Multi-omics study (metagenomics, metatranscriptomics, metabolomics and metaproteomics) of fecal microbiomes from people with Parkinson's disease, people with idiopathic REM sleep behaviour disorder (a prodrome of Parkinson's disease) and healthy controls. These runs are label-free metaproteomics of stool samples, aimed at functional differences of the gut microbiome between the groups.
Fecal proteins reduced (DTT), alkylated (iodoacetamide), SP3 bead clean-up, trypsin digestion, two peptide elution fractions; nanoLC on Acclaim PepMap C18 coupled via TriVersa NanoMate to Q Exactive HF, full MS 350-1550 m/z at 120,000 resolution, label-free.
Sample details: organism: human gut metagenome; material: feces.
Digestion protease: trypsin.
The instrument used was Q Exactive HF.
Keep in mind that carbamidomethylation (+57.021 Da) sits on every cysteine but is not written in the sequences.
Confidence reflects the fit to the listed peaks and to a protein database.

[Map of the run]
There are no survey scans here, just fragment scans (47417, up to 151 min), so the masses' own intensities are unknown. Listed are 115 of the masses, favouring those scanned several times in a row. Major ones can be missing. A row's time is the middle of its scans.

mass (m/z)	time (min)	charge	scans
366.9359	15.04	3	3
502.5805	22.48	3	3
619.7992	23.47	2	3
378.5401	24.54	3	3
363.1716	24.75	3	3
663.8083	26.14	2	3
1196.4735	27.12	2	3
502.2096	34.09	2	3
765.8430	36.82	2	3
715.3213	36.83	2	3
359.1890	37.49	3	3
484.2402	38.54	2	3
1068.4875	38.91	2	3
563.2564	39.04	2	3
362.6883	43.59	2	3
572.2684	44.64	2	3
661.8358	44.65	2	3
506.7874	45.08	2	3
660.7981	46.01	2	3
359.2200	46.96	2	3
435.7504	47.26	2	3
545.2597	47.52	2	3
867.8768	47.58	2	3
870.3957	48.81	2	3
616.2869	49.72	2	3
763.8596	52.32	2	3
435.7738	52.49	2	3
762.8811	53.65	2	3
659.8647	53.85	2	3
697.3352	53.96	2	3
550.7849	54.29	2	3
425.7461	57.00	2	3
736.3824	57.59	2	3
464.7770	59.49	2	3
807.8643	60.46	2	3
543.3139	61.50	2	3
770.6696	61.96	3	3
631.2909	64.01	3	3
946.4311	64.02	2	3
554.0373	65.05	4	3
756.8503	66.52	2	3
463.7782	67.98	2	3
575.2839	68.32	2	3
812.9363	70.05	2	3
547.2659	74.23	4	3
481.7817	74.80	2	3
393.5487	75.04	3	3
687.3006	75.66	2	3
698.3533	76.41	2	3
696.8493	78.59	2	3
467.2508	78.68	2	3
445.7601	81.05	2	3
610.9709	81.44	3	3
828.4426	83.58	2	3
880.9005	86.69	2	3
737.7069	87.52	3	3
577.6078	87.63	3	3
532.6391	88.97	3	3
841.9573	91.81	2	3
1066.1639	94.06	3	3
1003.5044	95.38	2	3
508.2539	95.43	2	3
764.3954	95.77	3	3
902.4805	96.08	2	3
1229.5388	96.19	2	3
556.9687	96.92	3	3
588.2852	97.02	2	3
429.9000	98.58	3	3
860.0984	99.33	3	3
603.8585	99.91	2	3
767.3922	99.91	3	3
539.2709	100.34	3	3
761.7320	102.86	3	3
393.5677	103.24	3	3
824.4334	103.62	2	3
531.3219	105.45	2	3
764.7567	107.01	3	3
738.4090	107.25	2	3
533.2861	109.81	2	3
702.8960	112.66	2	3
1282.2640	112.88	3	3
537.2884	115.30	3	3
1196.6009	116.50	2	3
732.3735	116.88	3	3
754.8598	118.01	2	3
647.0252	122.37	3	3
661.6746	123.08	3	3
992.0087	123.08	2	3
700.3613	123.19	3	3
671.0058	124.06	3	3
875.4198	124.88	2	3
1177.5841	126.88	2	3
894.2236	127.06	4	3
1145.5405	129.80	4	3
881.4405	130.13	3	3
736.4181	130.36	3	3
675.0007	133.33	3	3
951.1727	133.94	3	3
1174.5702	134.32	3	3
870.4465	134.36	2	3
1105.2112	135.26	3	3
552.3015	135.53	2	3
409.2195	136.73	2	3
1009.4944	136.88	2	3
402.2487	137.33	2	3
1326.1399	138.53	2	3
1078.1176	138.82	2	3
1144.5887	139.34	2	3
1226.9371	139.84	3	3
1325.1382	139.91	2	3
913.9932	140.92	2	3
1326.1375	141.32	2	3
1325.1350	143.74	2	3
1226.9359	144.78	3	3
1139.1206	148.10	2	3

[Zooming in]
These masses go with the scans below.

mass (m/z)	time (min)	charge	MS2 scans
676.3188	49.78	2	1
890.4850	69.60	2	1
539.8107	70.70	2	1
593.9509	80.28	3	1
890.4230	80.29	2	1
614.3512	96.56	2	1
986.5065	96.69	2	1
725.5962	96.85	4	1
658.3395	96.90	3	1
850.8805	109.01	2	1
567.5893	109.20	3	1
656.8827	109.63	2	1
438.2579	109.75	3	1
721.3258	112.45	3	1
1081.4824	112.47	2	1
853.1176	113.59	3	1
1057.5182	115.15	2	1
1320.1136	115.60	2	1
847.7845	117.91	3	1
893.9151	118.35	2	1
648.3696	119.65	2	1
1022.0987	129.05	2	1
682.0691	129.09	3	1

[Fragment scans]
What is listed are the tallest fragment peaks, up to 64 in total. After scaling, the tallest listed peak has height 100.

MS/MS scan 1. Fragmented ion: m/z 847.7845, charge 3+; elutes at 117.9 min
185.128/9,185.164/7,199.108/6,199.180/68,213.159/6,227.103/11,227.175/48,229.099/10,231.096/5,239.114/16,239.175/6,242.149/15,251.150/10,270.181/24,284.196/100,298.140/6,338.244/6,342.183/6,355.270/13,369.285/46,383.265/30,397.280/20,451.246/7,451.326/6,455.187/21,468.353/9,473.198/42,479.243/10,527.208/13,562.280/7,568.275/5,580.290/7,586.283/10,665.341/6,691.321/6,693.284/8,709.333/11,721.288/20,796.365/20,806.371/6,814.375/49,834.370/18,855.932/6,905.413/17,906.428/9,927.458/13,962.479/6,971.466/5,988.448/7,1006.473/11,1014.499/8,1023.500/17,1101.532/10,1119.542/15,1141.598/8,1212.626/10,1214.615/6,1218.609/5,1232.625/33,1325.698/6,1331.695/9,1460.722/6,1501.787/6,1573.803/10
Candidate: LLGIVPEANDGHLATLLPMLHTES (very strong, 99%)
Fragment assignments: 284.196 (b3), 199.180 (a2), 814.375 (y7), 227.175 (b2), 369.285 (a4), 473.198 (y4), 383.265 (int LGIV), 270.181 (int GIV), 455.187 (y4-H2O), 397.280 (b4), 796.365 (y7-H2O), 1023.500 (y19++), 239.114 (int HT), 527.208 (int PEAND), 927.458 (y8), 709.333 (int PMLHTE), 227.103 (int PE), 479.243 (int PMLH), 1212.626 (y11), 229.099 (int PM), 251.150 (int HL), 586.283 (y5), 185.128 (int LA), 1141.598 (y10), 1014.499 (y19-H2O++), 185.164 (int IV-CO), 580.290 (int PMLHT), 342.183 (int LPM), 1501.787 (b15), 199.108 (int PE-CO), 213.159 (int IV), 298.140 (int PEA), 568.275 (y5-H2O), 231.096 (int TE)

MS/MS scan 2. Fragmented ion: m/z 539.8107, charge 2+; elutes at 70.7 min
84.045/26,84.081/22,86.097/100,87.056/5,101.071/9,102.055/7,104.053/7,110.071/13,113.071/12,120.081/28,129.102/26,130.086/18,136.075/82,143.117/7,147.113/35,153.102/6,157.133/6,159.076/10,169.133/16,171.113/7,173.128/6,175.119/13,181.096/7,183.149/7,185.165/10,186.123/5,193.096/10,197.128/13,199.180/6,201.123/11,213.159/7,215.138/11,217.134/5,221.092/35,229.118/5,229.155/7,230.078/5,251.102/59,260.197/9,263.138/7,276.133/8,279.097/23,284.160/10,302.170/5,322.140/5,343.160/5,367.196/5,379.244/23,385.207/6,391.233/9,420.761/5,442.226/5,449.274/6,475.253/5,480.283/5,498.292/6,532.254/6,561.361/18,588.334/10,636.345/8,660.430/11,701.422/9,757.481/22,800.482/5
Candidate: not identified

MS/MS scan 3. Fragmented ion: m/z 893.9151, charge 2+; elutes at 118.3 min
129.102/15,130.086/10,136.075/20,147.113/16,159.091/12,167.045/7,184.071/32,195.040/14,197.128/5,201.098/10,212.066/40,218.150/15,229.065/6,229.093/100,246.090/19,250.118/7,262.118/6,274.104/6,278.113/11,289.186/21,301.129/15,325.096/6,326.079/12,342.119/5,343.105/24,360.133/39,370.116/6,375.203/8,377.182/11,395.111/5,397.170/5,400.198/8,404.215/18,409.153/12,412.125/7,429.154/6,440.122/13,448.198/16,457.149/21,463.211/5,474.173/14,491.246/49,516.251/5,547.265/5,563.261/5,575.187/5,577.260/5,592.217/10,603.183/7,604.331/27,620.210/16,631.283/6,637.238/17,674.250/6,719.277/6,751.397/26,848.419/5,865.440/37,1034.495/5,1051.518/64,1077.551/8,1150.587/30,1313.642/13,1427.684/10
Candidate: NNMNYVWNFLSDAAK (very strong, 99%)
Fragment assignments: 229.093 (b2), 1051.518 (y9), 491.246 (y5), 212.066 (b2-NH3), 360.133 (b3), 865.440 (y8), 1150.587 (y10), 604.331 (y6), 751.397 (y7), 343.105 (b3-NH3), 289.186 (y3), 457.149 (b4-NH3), 136.075 (immonium Y), 246.090 (int NM), 404.215 (y4), 637.238 (b5), 147.113 (y1), 620.210 (b5-NH3), 448.198 (int WNF), 301.129 (int WN), 218.150 (y2), 129.102 (y1-H2O), 474.173 (b4), 1313.642 (y11), 159.091 (immonium W), 409.153 (int MNY), 278.113 (int NY), 377.182 (int NYV), 201.098 (a2), 130.086 (y1-NH3), 1427.684 (y12), 400.198 (int VWN), 375.203 (int NFL), 250.118 (int NY-CO), 274.104 (int SDA), 719.277 (b6-NH3), 262.118 (int NF), 342.119 (b3-H2O), 848.419 (y8-NH3), 1034.495 (y9-NH3), 547.265 (int VWNF), 563.261 (int NYVW)

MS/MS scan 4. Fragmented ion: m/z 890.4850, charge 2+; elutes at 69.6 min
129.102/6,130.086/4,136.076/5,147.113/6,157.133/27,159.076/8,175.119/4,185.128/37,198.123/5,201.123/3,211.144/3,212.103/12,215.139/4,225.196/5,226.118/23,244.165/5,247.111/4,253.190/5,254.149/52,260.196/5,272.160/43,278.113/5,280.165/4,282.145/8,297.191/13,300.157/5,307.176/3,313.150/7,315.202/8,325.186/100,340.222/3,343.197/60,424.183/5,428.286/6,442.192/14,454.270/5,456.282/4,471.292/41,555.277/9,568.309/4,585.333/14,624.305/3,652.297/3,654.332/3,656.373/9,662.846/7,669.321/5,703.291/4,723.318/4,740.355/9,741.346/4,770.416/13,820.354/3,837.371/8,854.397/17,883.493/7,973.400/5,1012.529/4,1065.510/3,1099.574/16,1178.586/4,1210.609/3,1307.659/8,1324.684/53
Candidate: AISAIPQSEINANPNIK (very strong, 99%)
Fragment assignments: 325.186 (b4-H2O), 343.197 (b4), 1324.684 (y12), 254.149 (b3-H2O), 272.160 (b3), 471.292 (y4), 185.128 (b2), 157.133 (a2), 226.118 (int PQ), 1099.574 (y10), 442.192 (int PQSE), 585.333 (y5), 770.416 (y7), 212.103 (int NP), 555.277 (int PQSEI), 656.373 (y6), 1307.659 (y12-NH3), 315.202 (a4), 159.076 (int SA), 313.150 (int PQS), 662.846 (y12++), 883.493 (y8), 129.102 (y1-H2O), 428.286 (a5), 147.113 (y1), 669.321 (int PQSEIN), 198.123 (int PQ-CO), 260.196 (y2), 244.165 (a3), 454.270 (y4-NH3), 568.309 (y5-NH3), 456.282 (b5), 130.086 (y1-NH3), 654.332 (y12-NH3++), 1210.609 (y11-NH3), 201.123 (int IS), 211.144 (int IP)

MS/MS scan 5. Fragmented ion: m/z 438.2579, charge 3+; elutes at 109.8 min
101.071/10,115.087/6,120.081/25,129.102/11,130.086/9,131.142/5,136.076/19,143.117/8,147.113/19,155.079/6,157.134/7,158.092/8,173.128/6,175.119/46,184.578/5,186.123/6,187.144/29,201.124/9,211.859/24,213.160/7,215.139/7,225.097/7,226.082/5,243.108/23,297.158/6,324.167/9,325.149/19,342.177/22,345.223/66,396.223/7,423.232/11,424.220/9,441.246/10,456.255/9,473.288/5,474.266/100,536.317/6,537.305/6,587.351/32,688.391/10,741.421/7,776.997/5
Candidate: QNVVLATIEGLR (very strong, 99%)
Fragment assignments: 474.266 (y4), 345.223 (y3), 175.119 (y1), 587.351 (y5), 187.144 (int TI-CO), 243.108 (b2), 342.177 (b3), 325.149 (b3-NH3), 423.232 (b4-H2O), 101.071 (a1), 688.391 (y6), 441.246 (b4), 324.167 (b3-H2O), 456.255 (y4-H2O), 424.220 (b4-NH3), 158.092 (y1-NH3), 215.139 (int TI), 741.421 (y7-H2O), 225.097 (b2-H2O), 213.160 (int VL), 536.317 (b5-H2O), 537.305 (b5-NH3), 226.082 (b2-NH3)

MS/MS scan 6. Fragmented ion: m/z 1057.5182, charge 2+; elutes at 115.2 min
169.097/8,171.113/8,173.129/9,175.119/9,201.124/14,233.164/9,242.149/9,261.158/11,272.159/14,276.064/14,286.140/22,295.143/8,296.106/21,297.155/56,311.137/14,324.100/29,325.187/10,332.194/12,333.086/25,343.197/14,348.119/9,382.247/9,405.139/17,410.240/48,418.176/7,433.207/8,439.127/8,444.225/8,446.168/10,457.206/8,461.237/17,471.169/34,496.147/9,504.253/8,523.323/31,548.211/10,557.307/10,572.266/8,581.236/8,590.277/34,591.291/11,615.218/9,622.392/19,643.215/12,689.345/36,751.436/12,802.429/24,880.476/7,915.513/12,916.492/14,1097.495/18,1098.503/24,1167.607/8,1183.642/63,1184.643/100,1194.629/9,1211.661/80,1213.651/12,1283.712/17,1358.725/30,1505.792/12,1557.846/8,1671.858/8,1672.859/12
Candidate: IGDCYFFPAQIIVEENAK (very strong, 99%)
Fragment assignments: 1211.661 (y11), 297.155 (int PAQ), 410.240 (int PAQI), 689.345 (y6), 471.169 (int CYF), 590.277 (y5), 523.323 (int PAQII), 1358.725 (y12), 333.086 (int GDC), 802.429 (y7), 286.140 (b3), 622.392 (int PAQIIV), 461.237 (y4), 201.124 (y2-NH3), 915.513 (y8), 332.194 (y3), 1505.792 (y13), 446.168 (b4), 1194.629 (y11-NH3), 496.147 (int GDCY), 171.113 (b2), 444.225 (int FPAQ), 572.266 (y5-H2O), 439.127 (int DCY), 418.176 (a4)
Likely also present: TVAAVDCLVPGIGEIIGGSQR [z=2] - 175.119 (y1), 272.159 (b3), 343.197 (b4), 504.253 (y5), 1183.642 (y12)

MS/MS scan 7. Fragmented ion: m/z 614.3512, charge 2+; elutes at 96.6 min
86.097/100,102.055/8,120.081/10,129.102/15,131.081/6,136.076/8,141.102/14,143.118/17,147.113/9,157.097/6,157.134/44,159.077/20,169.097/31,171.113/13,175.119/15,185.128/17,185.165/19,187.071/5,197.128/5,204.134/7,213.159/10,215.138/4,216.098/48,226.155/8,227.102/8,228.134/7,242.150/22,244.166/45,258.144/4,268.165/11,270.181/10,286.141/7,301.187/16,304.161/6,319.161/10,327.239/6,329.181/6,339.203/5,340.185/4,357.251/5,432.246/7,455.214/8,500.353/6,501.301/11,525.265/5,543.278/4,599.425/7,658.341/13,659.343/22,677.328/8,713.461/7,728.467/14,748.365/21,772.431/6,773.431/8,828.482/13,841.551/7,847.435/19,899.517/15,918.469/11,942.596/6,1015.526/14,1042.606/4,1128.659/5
Candidate: no peptide assigned

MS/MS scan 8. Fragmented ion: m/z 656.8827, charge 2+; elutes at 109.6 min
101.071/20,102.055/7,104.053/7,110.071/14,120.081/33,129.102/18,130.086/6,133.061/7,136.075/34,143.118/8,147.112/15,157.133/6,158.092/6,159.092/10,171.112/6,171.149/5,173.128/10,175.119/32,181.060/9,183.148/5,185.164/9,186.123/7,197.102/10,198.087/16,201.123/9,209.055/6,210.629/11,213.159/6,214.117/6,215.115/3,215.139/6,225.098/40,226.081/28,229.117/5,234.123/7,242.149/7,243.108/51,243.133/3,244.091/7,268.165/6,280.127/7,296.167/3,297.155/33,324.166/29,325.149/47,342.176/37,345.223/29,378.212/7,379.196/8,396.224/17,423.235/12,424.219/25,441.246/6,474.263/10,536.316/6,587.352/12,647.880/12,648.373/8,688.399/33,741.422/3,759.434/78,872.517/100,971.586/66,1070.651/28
The same neutral mass as scan 5, in a different charge state and at about the same time. Shared peaks include scan 5's b2, b3, b4, y1, y3, y4, y5 and y6.
Candidate: QNVVLATIEGLR (very strong, 99%)
Fragment assignments: 872.517 (y8), 759.434 (y7), 971.586 (y9), 243.108 (b2), 325.149 (b3-NH3), 225.098 (b2-H2O), 342.176 (b3), 688.399 (y6), 175.119 (y1), 345.223 (y3), 324.166 (b3-H2O), 1070.651 (y10), 226.081 (b2-NH3), 424.219 (b4-NH3), 101.071 (a1), 587.352 (y5), 423.235 (b4-H2O), 647.880 (precursor-H2O++), 474.263 (y4), 185.164 (int VL-CO), 143.118 (int GL-CO), 648.373 (precursor-NH3++), 186.123 (int NV-CO), 102.055 (immonium E), 213.159 (int VL), 441.246 (b4), 536.316 (b5-H2O), 171.112 (int GL), 215.139 (int TI), 158.092 (y1-NH3), 214.117 (int NV), 215.115 (a2), 243.133 (int IE), 741.422 (y7-H2O)

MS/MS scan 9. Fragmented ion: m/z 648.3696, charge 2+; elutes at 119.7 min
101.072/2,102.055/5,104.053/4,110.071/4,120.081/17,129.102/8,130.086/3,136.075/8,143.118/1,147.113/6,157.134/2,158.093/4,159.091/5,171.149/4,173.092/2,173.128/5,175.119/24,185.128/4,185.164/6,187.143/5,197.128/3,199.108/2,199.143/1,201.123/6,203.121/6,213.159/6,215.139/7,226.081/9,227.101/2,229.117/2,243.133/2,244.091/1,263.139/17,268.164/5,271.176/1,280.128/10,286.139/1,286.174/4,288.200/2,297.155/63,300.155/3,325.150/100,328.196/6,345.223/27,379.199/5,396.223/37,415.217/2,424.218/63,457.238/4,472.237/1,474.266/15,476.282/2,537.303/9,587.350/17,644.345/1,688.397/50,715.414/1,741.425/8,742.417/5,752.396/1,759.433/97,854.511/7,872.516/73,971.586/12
Against scan 8, this peptide measures about 17.03 Da lighter. The peaks in common include scan 8's y1, y3, y4, y5, y6, y7, y8 and y9. Shifted by that mass: that scan's b2 to 226.081, b3 to 325.150, b4 to 424.218.
Candidate: [-17.0265]-QNVVLATIEGLR (very strong, 99%)
Fragment assignments: 325.150 (b3), 759.433 (y7), 872.516 (y8), 424.218 (b4), 297.155 (a3), 688.397 (y6), 396.223 (a4), 345.223 (y3), 175.119 (y1), 587.350 (y5), 474.266 (y4), 971.586 (y9), 226.081 (b2), 537.303 (b5), 741.425 (y7-H2O), 854.511 (y8-H2O), 215.139 (int TI), 213.159 (int VL), 185.164 (int VL-CO), 328.196 (y3-NH3), 102.055 (immonium E), 268.164 (int LAT-H2O), 187.143 (int TI-CO), 158.093 (y1-NH3), 171.149 (int VV-CO), 457.238 (y4-NH3), 185.128 (int LA), 286.174 (int LAT), 197.128 (int TI-H2O), 300.155 (int IEG), 243.133 (int IE), 288.200 (y2), 173.092 (int AT), 415.217 (int ATIE), 157.134 (int LA-CO), 101.072 (immonium Q), 271.176 (y2-NH3), 199.143 (int VV)

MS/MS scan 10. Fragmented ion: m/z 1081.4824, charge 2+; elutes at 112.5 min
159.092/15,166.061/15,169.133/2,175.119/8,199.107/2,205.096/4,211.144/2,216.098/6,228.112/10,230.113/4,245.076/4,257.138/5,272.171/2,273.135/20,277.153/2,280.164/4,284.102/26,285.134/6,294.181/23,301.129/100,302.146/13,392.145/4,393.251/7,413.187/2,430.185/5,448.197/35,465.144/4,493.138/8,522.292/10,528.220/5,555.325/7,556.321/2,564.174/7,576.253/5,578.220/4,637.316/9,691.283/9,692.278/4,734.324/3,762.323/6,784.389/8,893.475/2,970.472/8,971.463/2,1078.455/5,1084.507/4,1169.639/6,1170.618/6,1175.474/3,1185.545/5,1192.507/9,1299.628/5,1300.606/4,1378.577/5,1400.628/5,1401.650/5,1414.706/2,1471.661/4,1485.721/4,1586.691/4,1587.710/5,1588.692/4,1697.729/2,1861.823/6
Candidate: YHFQDATNTNWFDEVFK (very strong, 99%)
Fragment assignments: 301.129 (b2), 448.197 (b3), 294.181 (y2), 273.135 (a2), 159.092 (immonium W), 522.292 (y4), 637.316 (y5), 1192.507 (b10), 691.283 (b5), 784.389 (y6), 970.472 (y7), 393.251 (y3), 762.323 (b6), 216.098 (int TN), 1861.823 (y15), 285.134 (int HF), 1078.455 (b9), 1185.545 (y9), 430.185 (b3-H2O), 576.253 (b4), 528.220 (int HFQD), 1378.577 (b11), 257.138 (int HF-CO), 1400.628 (y11), 245.076 (int DE), 392.145 (int FDE), 1084.507 (y8), 1586.691 (y13), 578.220 (int WFDE), 1471.661 (y12), 734.324 (a6), 1175.474 (b10-NH3), 1697.729 (y14-NH3), 277.153 (y2-NH3)

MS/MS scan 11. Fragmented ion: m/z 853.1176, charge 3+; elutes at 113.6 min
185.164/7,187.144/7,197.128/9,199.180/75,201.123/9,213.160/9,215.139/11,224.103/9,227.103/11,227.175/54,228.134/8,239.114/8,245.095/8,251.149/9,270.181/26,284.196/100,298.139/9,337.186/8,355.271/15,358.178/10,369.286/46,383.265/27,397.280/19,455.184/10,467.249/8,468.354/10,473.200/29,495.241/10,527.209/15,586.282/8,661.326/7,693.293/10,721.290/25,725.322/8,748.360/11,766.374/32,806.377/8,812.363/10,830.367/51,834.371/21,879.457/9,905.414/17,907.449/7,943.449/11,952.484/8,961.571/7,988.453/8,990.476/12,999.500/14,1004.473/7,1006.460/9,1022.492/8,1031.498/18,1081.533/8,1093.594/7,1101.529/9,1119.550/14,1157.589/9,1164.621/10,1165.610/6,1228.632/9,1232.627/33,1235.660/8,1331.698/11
Compared with scan 1, the neutral mass is about 16.00 Da heavier. Shared peaks include that scan's b2, b3, b4, y4 and y5. Shifted by that mass, divided by the ion's charge: that scan's y7 to 830.367, y8 to 943.449, y10 to 1157.589, y11 to 1228.632, y19++ to 1031.498.
Candidate: LLGIVPEANDGHLATLLPM[+15.9949]LHTES (moderate, 80%); or LLGIVPEANDGHLATLLP[+15.9949]MLHTES (very weak, 10%)
Localization is not certain.
Fragment assignments, assuming the first: 284.196 (b3), 199.180 (a2), 227.175 (b2), 830.367 (y7), 369.286 (a4), 766.374 (y7-CH4SO), 473.200 (y4), 383.265 (int LGIV), 270.181 (int GIV), 397.280 (b4), 1031.498 (y19++), 527.209 (int PEAND), 999.500 (y19-CH4SO++), 943.449 (y8), 227.103 (int PE), 215.139 (int TL), 812.363 (y7-H2O), 1164.621 (y11-CH4SO), 455.184 (y4-H2O), 358.178 (int LPM[+15.9949]), 495.241 (int PM[+15.9949]LH), 251.149 (int HL), 298.139 (int PEA), 197.128 (int VP), 879.457 (y8-CH4SO), 213.160 (int IV), 1157.589 (y10), 1228.632 (y11), 586.282 (y5), 1022.492 (y19-H2O++), 239.114 (int HT), 245.095 (int PM[+15.9949]), 1093.594 (y10-CH4SO), 185.164 (int IV-CO), 187.144 (int TL-CO)

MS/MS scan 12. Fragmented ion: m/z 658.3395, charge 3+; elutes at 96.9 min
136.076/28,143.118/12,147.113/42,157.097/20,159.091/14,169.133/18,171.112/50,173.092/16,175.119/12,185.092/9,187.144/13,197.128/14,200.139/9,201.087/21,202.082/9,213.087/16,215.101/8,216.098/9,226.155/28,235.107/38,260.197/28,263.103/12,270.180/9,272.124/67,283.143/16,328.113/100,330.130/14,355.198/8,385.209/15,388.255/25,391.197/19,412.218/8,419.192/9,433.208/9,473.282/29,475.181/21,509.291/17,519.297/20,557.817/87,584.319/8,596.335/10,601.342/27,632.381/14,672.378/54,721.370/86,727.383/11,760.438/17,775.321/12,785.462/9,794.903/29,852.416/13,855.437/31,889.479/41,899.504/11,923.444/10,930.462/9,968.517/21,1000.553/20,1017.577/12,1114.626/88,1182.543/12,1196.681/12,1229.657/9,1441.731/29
Candidate: AEEMSNIPVTNIAQGLAGR as its M+2 isotope (very strong, 99%)
Fragment assignments: 672.378 (y7), 473.282 (y5), 601.342 (y6), 201.087 (b2), 1000.553 (y10), 173.092 (a2), 330.130 (b3), 175.119 (y1), 1196.681 (y12), 899.504 (y9), 785.462 (y8), 584.319 (y6-NH3)

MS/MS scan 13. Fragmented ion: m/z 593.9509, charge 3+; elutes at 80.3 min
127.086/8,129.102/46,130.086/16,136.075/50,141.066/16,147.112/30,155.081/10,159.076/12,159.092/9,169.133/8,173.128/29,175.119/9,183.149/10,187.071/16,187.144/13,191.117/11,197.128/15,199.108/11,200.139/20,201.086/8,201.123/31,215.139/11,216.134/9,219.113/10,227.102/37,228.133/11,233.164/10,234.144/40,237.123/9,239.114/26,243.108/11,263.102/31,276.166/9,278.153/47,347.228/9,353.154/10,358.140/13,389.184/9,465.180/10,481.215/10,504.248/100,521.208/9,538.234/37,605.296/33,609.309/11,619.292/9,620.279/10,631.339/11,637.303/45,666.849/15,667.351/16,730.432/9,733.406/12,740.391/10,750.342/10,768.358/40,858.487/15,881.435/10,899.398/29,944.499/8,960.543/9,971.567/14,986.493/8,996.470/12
Candidate: THNQGVFDIYTPEMK (very strong, 99%)
Fragment assignments: 504.248 (y4), 136.075 (immonium Y), 278.153 (y2), 129.102 (y1-H2O), 637.303 (b6), 768.358 (y6), 538.234 (b5), 227.102 (int PE), 605.296 (y5), 263.102 (int FD), 147.112 (y1), 899.398 (b8), 239.114 (b2), 130.086 (y1-NH3), 358.140 (int PEM), 996.470 (y8), 199.108 (int TP), 609.309 (a6), 243.108 (int NQ), 750.342 (y6-H2O), 481.215 (b4), 620.279 (b6-NH3), 353.154 (b3), 881.435 (y7), 389.184 (y3-H2O), 619.292 (b6-H2O), 521.208 (b5-NH3)

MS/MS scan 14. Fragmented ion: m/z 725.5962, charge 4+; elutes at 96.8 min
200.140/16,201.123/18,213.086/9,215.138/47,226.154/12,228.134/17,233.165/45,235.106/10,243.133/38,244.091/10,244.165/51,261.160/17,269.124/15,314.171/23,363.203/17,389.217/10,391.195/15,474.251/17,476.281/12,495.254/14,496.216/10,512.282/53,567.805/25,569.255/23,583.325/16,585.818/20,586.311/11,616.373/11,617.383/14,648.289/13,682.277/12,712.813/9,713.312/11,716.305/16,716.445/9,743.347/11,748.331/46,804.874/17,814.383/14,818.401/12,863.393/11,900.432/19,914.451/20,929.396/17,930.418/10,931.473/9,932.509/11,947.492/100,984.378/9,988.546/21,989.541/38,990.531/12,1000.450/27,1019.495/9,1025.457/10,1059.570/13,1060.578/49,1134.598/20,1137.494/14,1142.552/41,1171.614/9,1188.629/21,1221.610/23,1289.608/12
Candidate: LEAIKEDDLDFLAESAHADACAPGNPK as its M+2 isotope (very strong, 99%)
Fragment assignments: 512.282 (y5), 244.165 (y2), 215.138 (a2), 748.331 (y15++), 1142.552 (b10), 243.133 (b2), 1000.450 (y10), 569.255 (y11++), 314.171 (b3), 914.451 (b8), 804.874 (y16++), 583.325 (y6), 269.124 (int PGN), 495.254 (y5-NH3), 1137.494 (y11), 814.383 (y8), 648.289 (y13++), 1289.608 (b11), 226.154 (y2-H2O), 713.312 (y14++ isotope), 743.347 (y7), 712.813 (y14++)

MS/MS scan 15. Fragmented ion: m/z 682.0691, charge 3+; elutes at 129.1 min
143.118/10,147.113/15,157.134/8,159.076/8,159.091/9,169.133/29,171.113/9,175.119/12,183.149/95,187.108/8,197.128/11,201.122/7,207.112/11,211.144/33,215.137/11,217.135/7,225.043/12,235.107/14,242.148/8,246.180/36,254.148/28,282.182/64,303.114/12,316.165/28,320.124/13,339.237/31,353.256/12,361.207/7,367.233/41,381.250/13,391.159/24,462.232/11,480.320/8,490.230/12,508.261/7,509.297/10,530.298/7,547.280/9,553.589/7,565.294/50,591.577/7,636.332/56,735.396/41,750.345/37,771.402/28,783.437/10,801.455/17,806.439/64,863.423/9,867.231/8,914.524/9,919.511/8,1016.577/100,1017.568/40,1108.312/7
Candidate: FSVLTPVGLLPIAVAGFDVK as its M+1 isotope (very strong, 99%)
Fragment assignments: 1016.577 (y10), 183.149 (int LP-CO), 806.439 (y8), 282.182 (int PIA), 636.332 (y6), 565.294 (y5), 367.233 (int PVGL), 735.396 (y7), 246.180 (y2), 211.144 (int LP), 169.133 (int PV-CO), 254.148 (int PVG), 316.165 (b3-H2O), 391.159 (int AGFD), 801.455 (b8), 147.113 (y1), 235.107 (b2), 320.124 (int GFD), 381.250 (int GLLP), 207.112 (a2), 197.128 (int PV), 215.137 (int LT), 143.118 (int GL-CO), 783.437 (b8-H2O), 171.113 (int GL), 547.280 (y5-H2O), 914.524 (b9), 242.148 (int AVA), 480.320 (int PVGLL), 187.108 (int SV), 919.511 (y9), 361.207 (y3), 530.298 (b5-H2O)

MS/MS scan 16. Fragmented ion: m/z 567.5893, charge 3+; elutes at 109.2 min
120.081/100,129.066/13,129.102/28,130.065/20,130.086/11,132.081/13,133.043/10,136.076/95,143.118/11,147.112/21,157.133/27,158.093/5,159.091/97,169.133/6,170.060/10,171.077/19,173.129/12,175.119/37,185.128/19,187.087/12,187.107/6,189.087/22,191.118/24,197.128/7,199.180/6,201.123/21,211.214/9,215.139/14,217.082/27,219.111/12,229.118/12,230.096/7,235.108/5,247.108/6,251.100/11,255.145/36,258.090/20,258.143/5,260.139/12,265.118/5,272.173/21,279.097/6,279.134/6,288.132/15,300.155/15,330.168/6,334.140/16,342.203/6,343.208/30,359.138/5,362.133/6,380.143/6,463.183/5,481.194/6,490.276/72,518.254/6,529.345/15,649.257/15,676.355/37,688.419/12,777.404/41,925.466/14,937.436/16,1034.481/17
Candidate: TDYTWPCTWFAPR (very strong, 99%)
Fragment assignments: 120.081 (immonium F), 159.091 (immonium W), 136.076 (immonium Y), 490.276 (y4), 777.404 (y6), 175.119 (y1), 676.355 (y5), 255.145 (y2-NH3), 343.208 (y3), 217.082 (b2), 191.118 (int FA-CO), 189.087 (a2), 272.173 (y2), 258.090 (int PC), 1034.481 (y8), 937.436 (y7), 288.132 (int TW), 649.257 (b5-H2O), 260.139 (int TW-CO), 219.111 (int FA), 251.100 (int DY-CO), 133.043 (immonium C(cam)), 230.096 (int PC-CO), 481.194 (b4), 247.108 (int YT-H2O), 330.168 (y5-NH3++), 279.097 (int DY), 362.133 (b3-H2O), 380.143 (b3), 463.183 (b4-H2O), 359.138 (int PCT), 265.118 (int YT), 158.093 (y1-NH3)

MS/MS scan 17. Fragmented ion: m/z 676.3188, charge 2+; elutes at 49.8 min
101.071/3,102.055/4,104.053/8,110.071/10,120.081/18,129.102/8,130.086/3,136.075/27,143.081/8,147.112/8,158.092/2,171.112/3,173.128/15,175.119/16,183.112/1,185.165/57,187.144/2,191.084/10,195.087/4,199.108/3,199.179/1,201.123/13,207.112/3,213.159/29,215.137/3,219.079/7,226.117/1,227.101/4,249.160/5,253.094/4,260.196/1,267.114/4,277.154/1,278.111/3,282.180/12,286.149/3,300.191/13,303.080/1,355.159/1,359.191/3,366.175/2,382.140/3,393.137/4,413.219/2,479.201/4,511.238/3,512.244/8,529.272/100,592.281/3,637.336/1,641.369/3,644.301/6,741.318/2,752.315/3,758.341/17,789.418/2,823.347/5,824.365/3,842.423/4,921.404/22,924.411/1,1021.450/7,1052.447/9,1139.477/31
Candidate: VLSMYNDPEQR (very strong, 99%)
Fragment assignments: 529.272 (y4), 185.165 (a2), 1139.477 (y9), 213.159 (b2), 136.075 (immonium Y), 921.404 (y7), 758.341 (y6), 175.119 (y1), 173.128 (int LS-CO), 300.191 (b3), 201.123 (int LS), 282.180 (b3-H2O), 191.084 (int SM-CO), 1052.447 (y8), 104.053 (immonium M), 512.244 (y4-NH3), 219.079 (int SM), 644.301 (y5), 393.137 (int YND), 227.101 (int PE), 102.055 (immonium E), 101.071 (immonium Q), 382.140 (int SMY), 286.149 (y2-NH3), 278.111 (int YN), 199.108 (int PE-CO), 158.092 (y1-NH3), 741.318 (y6-NH3), 413.219 (b4-H2O), 355.159 (int PEQ), 183.112 (int LS-H2O)

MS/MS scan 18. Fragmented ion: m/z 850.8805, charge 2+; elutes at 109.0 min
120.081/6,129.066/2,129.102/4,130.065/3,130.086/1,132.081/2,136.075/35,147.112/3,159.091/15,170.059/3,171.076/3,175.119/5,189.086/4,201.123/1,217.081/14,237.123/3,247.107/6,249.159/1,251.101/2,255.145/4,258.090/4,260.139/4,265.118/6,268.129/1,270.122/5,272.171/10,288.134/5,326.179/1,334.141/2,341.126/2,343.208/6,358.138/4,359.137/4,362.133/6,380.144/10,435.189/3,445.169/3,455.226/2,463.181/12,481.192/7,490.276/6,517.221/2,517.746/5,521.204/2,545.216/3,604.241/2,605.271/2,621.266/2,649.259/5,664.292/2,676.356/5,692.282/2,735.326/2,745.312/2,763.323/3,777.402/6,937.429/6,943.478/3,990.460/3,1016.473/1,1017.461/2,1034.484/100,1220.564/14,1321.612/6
Same neutral mass as scan 16, in a different charge state and at about the same time. Shared peaks include that scan's y1, y2, y3, y4, y5, y6, y7 and y8.
Candidate: TDYTWPCTWFAPR (very strong, 99%)
Fragment assignments: 1034.484 (y8), 136.075 (immonium Y), 159.091 (immonium W), 1220.564 (y9), 217.081 (b2), 463.181 (b4-H2O), 272.171 (y2), 380.144 (b3), 481.192 (b4), 265.118 (int YT), 937.429 (y7), 777.402 (y6), 247.107 (int YT-H2O), 1321.612 (y10), 362.133 (b3-H2O), 490.276 (y4), 343.208 (y3), 120.081 (immonium F), 288.134 (int TW), 175.119 (y1), 649.259 (b5-H2O), 517.746 (y8++), 676.356 (y5), 270.122 (int TW-H2O), 359.137 (int PCT), 189.086 (a2), 260.139 (int TW-CO), 255.145 (y2-NH3), 258.090 (int PC), 237.123 (int YT-CO), 545.216 (int TWPC), 763.323 (int PCTWFA), 692.282 (int PCTWF), 1017.461 (y8-NH3), 341.126 (int PCT-H2O), 326.179 (y3-NH3), 1016.473 (y8-H2O)

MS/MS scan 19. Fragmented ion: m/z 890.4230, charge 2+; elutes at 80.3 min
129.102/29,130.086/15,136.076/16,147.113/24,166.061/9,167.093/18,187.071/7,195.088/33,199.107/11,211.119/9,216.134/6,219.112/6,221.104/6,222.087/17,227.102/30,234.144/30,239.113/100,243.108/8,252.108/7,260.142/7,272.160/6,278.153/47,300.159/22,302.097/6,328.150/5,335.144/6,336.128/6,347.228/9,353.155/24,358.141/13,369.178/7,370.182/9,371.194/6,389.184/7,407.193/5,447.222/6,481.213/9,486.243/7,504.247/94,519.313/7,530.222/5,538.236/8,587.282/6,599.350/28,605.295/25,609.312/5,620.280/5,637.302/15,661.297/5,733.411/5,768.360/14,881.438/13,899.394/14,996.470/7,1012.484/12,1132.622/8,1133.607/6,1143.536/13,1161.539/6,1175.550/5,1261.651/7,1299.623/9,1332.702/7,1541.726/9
Same neutral mass as scan 13, at another charge and at about the same time. The peaks in common include that scan's b8, y1, y2, y4, y5, y6, y7 and y8.
Candidate: THNQGVFDIYTPEMK (very strong, 99%)
Fragment assignments: 239.113 (b2), 504.247 (y4), 278.153 (y2), 227.102 (int PE), 129.102 (y1-H2O), 605.295 (y5), 147.113 (y1), 353.155 (b3), 136.076 (immonium Y), 637.302 (b6), 130.086 (y1-NH3), 899.394 (b8), 768.360 (y6), 1143.536 (y9), 881.438 (y7), 358.141 (int PEM), 1012.484 (b9), 199.107 (int TP), 211.119 (a2), 1541.726 (y13), 481.213 (b4), 1299.623 (y11), 538.236 (b5), 243.108 (int NQ), 252.108 (int HN), 389.184 (y3-H2O), 260.142 (y2-H2O), 996.470 (y8), 486.243 (y4-H2O), 587.282 (y5-H2O), 335.144 (b3-H2O), 221.104 (b2-H2O), 336.128 (b3-NH3), 620.280 (b6-NH3), 328.150 (int TPE), 609.312 (a6), 407.193 (y3), 1175.550 (b10)
Likely also present: ADIFAEGDKVDVTAISK [z=2] - 187.071 (b2), 234.144 (y2), 347.228 (y3), 447.222 (b4), 519.313 (y5), 733.411 (y7), 1132.622 (y11), 1161.539 (b11), 1332.702 (y13)

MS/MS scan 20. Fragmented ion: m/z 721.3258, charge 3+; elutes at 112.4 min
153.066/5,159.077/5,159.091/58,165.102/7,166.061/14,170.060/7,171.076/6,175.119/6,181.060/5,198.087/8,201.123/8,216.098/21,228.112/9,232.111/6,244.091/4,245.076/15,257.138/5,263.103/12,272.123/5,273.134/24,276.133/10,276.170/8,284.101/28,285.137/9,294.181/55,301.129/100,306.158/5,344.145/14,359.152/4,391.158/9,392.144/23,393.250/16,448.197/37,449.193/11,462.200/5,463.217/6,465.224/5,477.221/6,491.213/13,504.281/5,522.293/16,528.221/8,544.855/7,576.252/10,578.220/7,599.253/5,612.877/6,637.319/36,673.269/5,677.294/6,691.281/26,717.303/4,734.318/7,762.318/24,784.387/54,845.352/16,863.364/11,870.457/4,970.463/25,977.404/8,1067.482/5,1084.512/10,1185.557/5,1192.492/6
The same neutral mass as scan 10, at another charge and at about the same time. The peaks in common include scan 10's y2, y3, y4, y5, y6, y7, y8 and y9.
Candidate: YHFQDATNTNWFDEVFK (very strong, 99%)
Fragment assignments: 301.129 (b2), 159.091 (immonium W), 294.181 (y2), 784.387 (y6), 448.197 (b3), 637.319 (y5), 691.281 (b5), 970.463 (y7), 762.318 (b6), 273.134 (a2), 392.144 (int FDE), 216.098 (int TN), 522.293 (y4), 845.352 (b7-H2O), 393.250 (y3), 245.076 (int DE), 344.145 (int DEV), 491.213 (int FDEV), 263.103 (int FD), 863.364 (b7), 276.133 (int FQ), 1084.512 (y8), 576.252 (b4), 391.158 (int FQD), 285.137 (int HF), 977.404 (b8), 528.221 (int HFQD), 198.087 (int TN-H2O), 276.170 (y2-H2O), 578.220 (int WFDE), 1192.492 (b10), 477.221 (y7-NH3++), 1185.557 (y9), 462.200 (int FQDA), 257.138 (int HF-CO), 504.281 (y4-H2O), 673.269 (b5-H2O), 1067.482 (y8-NH3), 244.091 (int QD)

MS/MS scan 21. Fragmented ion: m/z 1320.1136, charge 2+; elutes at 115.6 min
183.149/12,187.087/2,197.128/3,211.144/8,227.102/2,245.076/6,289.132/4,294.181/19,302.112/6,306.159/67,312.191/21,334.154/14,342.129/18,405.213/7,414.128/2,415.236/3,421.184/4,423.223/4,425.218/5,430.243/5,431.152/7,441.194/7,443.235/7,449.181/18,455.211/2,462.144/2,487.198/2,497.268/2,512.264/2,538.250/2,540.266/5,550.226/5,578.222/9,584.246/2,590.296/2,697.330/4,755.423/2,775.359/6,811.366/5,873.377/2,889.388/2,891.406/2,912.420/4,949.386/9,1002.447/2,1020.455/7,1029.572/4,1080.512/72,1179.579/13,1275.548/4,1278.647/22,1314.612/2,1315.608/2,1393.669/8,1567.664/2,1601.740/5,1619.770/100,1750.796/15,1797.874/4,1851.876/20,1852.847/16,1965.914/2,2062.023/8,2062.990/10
Candidate: FWDEPITMPEDVVPATNIYDMR (very strong, 99%)
Fragment assignments: 1619.770 (y14), 1080.512 (y9), 306.159 (y2), 1278.647 (y11), 312.191 (int PIT), 1851.876 (y16), 294.181 (int PIT-H2O), 342.129 (int DEP), 449.181 (b3), 1750.796 (y15), 334.154 (b2), 1179.579 (y10), 183.149 (int PI-CO), 578.222 (b4), 211.144 (int PI), 1393.669 (y12), 431.152 (int WDE), 441.194 (int PEDV), 1020.455 (b8), 302.112 (int WD), 245.076 (int DE), 550.226 (a4), 540.266 (int PEDVV), 1601.740 (y14-H2O), 811.366 (y6), 697.330 (y5), 912.420 (y7), 289.132 (y2-NH3), 421.184 (y3), 197.128 (int VP), 584.246 (y4), 227.102 (int EP), 455.211 (int DEPI), 1002.447 (b8-H2O), 497.268 (int PATNI)

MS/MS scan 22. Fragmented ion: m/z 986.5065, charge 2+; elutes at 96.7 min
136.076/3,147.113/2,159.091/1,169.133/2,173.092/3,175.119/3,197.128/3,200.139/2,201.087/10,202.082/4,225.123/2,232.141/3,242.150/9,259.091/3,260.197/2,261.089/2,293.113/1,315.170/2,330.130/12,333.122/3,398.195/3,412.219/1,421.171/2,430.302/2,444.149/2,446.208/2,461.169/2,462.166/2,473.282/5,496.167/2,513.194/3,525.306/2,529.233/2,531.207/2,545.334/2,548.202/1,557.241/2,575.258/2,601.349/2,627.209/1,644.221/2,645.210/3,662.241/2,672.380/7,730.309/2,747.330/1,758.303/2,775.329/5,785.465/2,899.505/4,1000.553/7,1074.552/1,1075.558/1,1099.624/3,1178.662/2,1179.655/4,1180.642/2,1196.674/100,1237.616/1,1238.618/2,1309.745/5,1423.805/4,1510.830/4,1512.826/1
Candidate: AEEMSNIPVTNIAQGLAGR as its M+1 isotope (very strong, 99%)
Fragment assignments: 1196.674 (y12), 330.130 (b3), 201.087 (b2), 242.150 (int GLA), 672.380 (y7), 1000.553 (y10), 1309.745 (y13), 473.282 (y5), 775.329 (b7), 1423.805 (y14), 202.082 (int SN), 899.505 (y9), 1510.830 (y15), 1179.655 (y12-NH3), 173.092 (a2), 175.119 (y1), 333.122 (int MSN), 232.141 (y2), 259.091 (int EE), 197.128 (int PV), 1099.624 (y11), 645.210 (b6-NH3), 662.241 (b6), 525.306 (int PVTNI), 758.303 (b7-NH3), 461.169 (b4), 601.349 (y6), 785.465 (y8), 462.166 (int EMSN), 169.133 (int PV-CO), 1178.662 (y12-H2O), 261.089 (int EM), 446.208 (int MSNI), 548.202 (b5), 412.219 (int SNIP), 747.330 (a7)

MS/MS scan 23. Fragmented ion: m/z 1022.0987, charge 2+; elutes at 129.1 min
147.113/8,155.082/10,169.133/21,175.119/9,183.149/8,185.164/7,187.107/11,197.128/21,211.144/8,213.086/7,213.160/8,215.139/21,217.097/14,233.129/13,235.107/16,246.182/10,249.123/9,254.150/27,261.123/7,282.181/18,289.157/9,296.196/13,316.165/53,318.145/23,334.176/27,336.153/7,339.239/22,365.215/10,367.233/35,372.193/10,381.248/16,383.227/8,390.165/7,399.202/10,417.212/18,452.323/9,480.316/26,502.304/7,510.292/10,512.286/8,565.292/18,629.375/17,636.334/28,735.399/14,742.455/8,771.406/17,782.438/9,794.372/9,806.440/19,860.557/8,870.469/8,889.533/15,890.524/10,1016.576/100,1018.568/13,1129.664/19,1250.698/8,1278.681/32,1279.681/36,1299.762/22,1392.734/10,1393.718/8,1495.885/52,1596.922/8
Candidate: FSVLTPVGLLPIAVAGFDVK (very strong, 99%)
Fragment assignments: 1016.576 (y10), 316.165 (b3-H2O), 1495.885 (y15), 367.233 (int PVGL), 636.334 (y6), 254.150 (int PVG), 334.176 (b3), 480.316 (int PVGLL), 1299.762 (y13), 806.440 (y8), 1129.664 (y11), 282.181 (int PIA), 565.292 (y5), 235.107 (b2), 381.248 (int GLLP), 217.097 (b2-H2O), 735.399 (y7), 246.182 (y2), 147.113 (y1), 1596.922 (y16)

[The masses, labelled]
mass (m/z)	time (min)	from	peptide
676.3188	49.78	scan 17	VLSMYNDPEQR
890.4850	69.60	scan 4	AISAIPQSEINANPNIK
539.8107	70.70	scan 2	unknown
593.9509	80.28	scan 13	THNQGVFDIYTPEMK
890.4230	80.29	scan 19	THNQGVFDIYTPEMK
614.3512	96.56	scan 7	unknown
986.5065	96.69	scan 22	AEEMSNIPVTNIAQGLAGR as its M+1 isotope
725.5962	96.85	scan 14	LEAIKEDDLDFLAESAHADACAPGNPK as its M+2 isotope
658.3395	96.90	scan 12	AEEMSNIPVTNIAQGLAGR as its M+2 isotope
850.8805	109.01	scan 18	TDYTWPCTWFAPR
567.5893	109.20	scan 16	TDYTWPCTWFAPR
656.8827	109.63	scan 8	QNVVLATIEGLR
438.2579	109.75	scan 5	QNVVLATIEGLR
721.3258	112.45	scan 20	YHFQDATNTNWFDEVFK
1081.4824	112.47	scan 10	YHFQDATNTNWFDEVFK
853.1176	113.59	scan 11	LLGIVPEANDGHLATLLPM[+15.9949]LHTES (site uncertain)
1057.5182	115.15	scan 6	IGDCYFFPAQIIVEENAK
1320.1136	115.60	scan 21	FWDEPITMPEDVVPATNIYDMR
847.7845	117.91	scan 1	LLGIVPEANDGHLATLLPMLHTES
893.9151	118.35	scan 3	NNMNYVWNFLSDAAK
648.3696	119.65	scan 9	[-17.0265]-QNVVLATIEGLR
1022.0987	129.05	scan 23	FSVLTPVGLLPIAVAGFDVK
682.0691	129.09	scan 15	FSVLTPVGLLPIAVAGFDVK as its M+1 isotope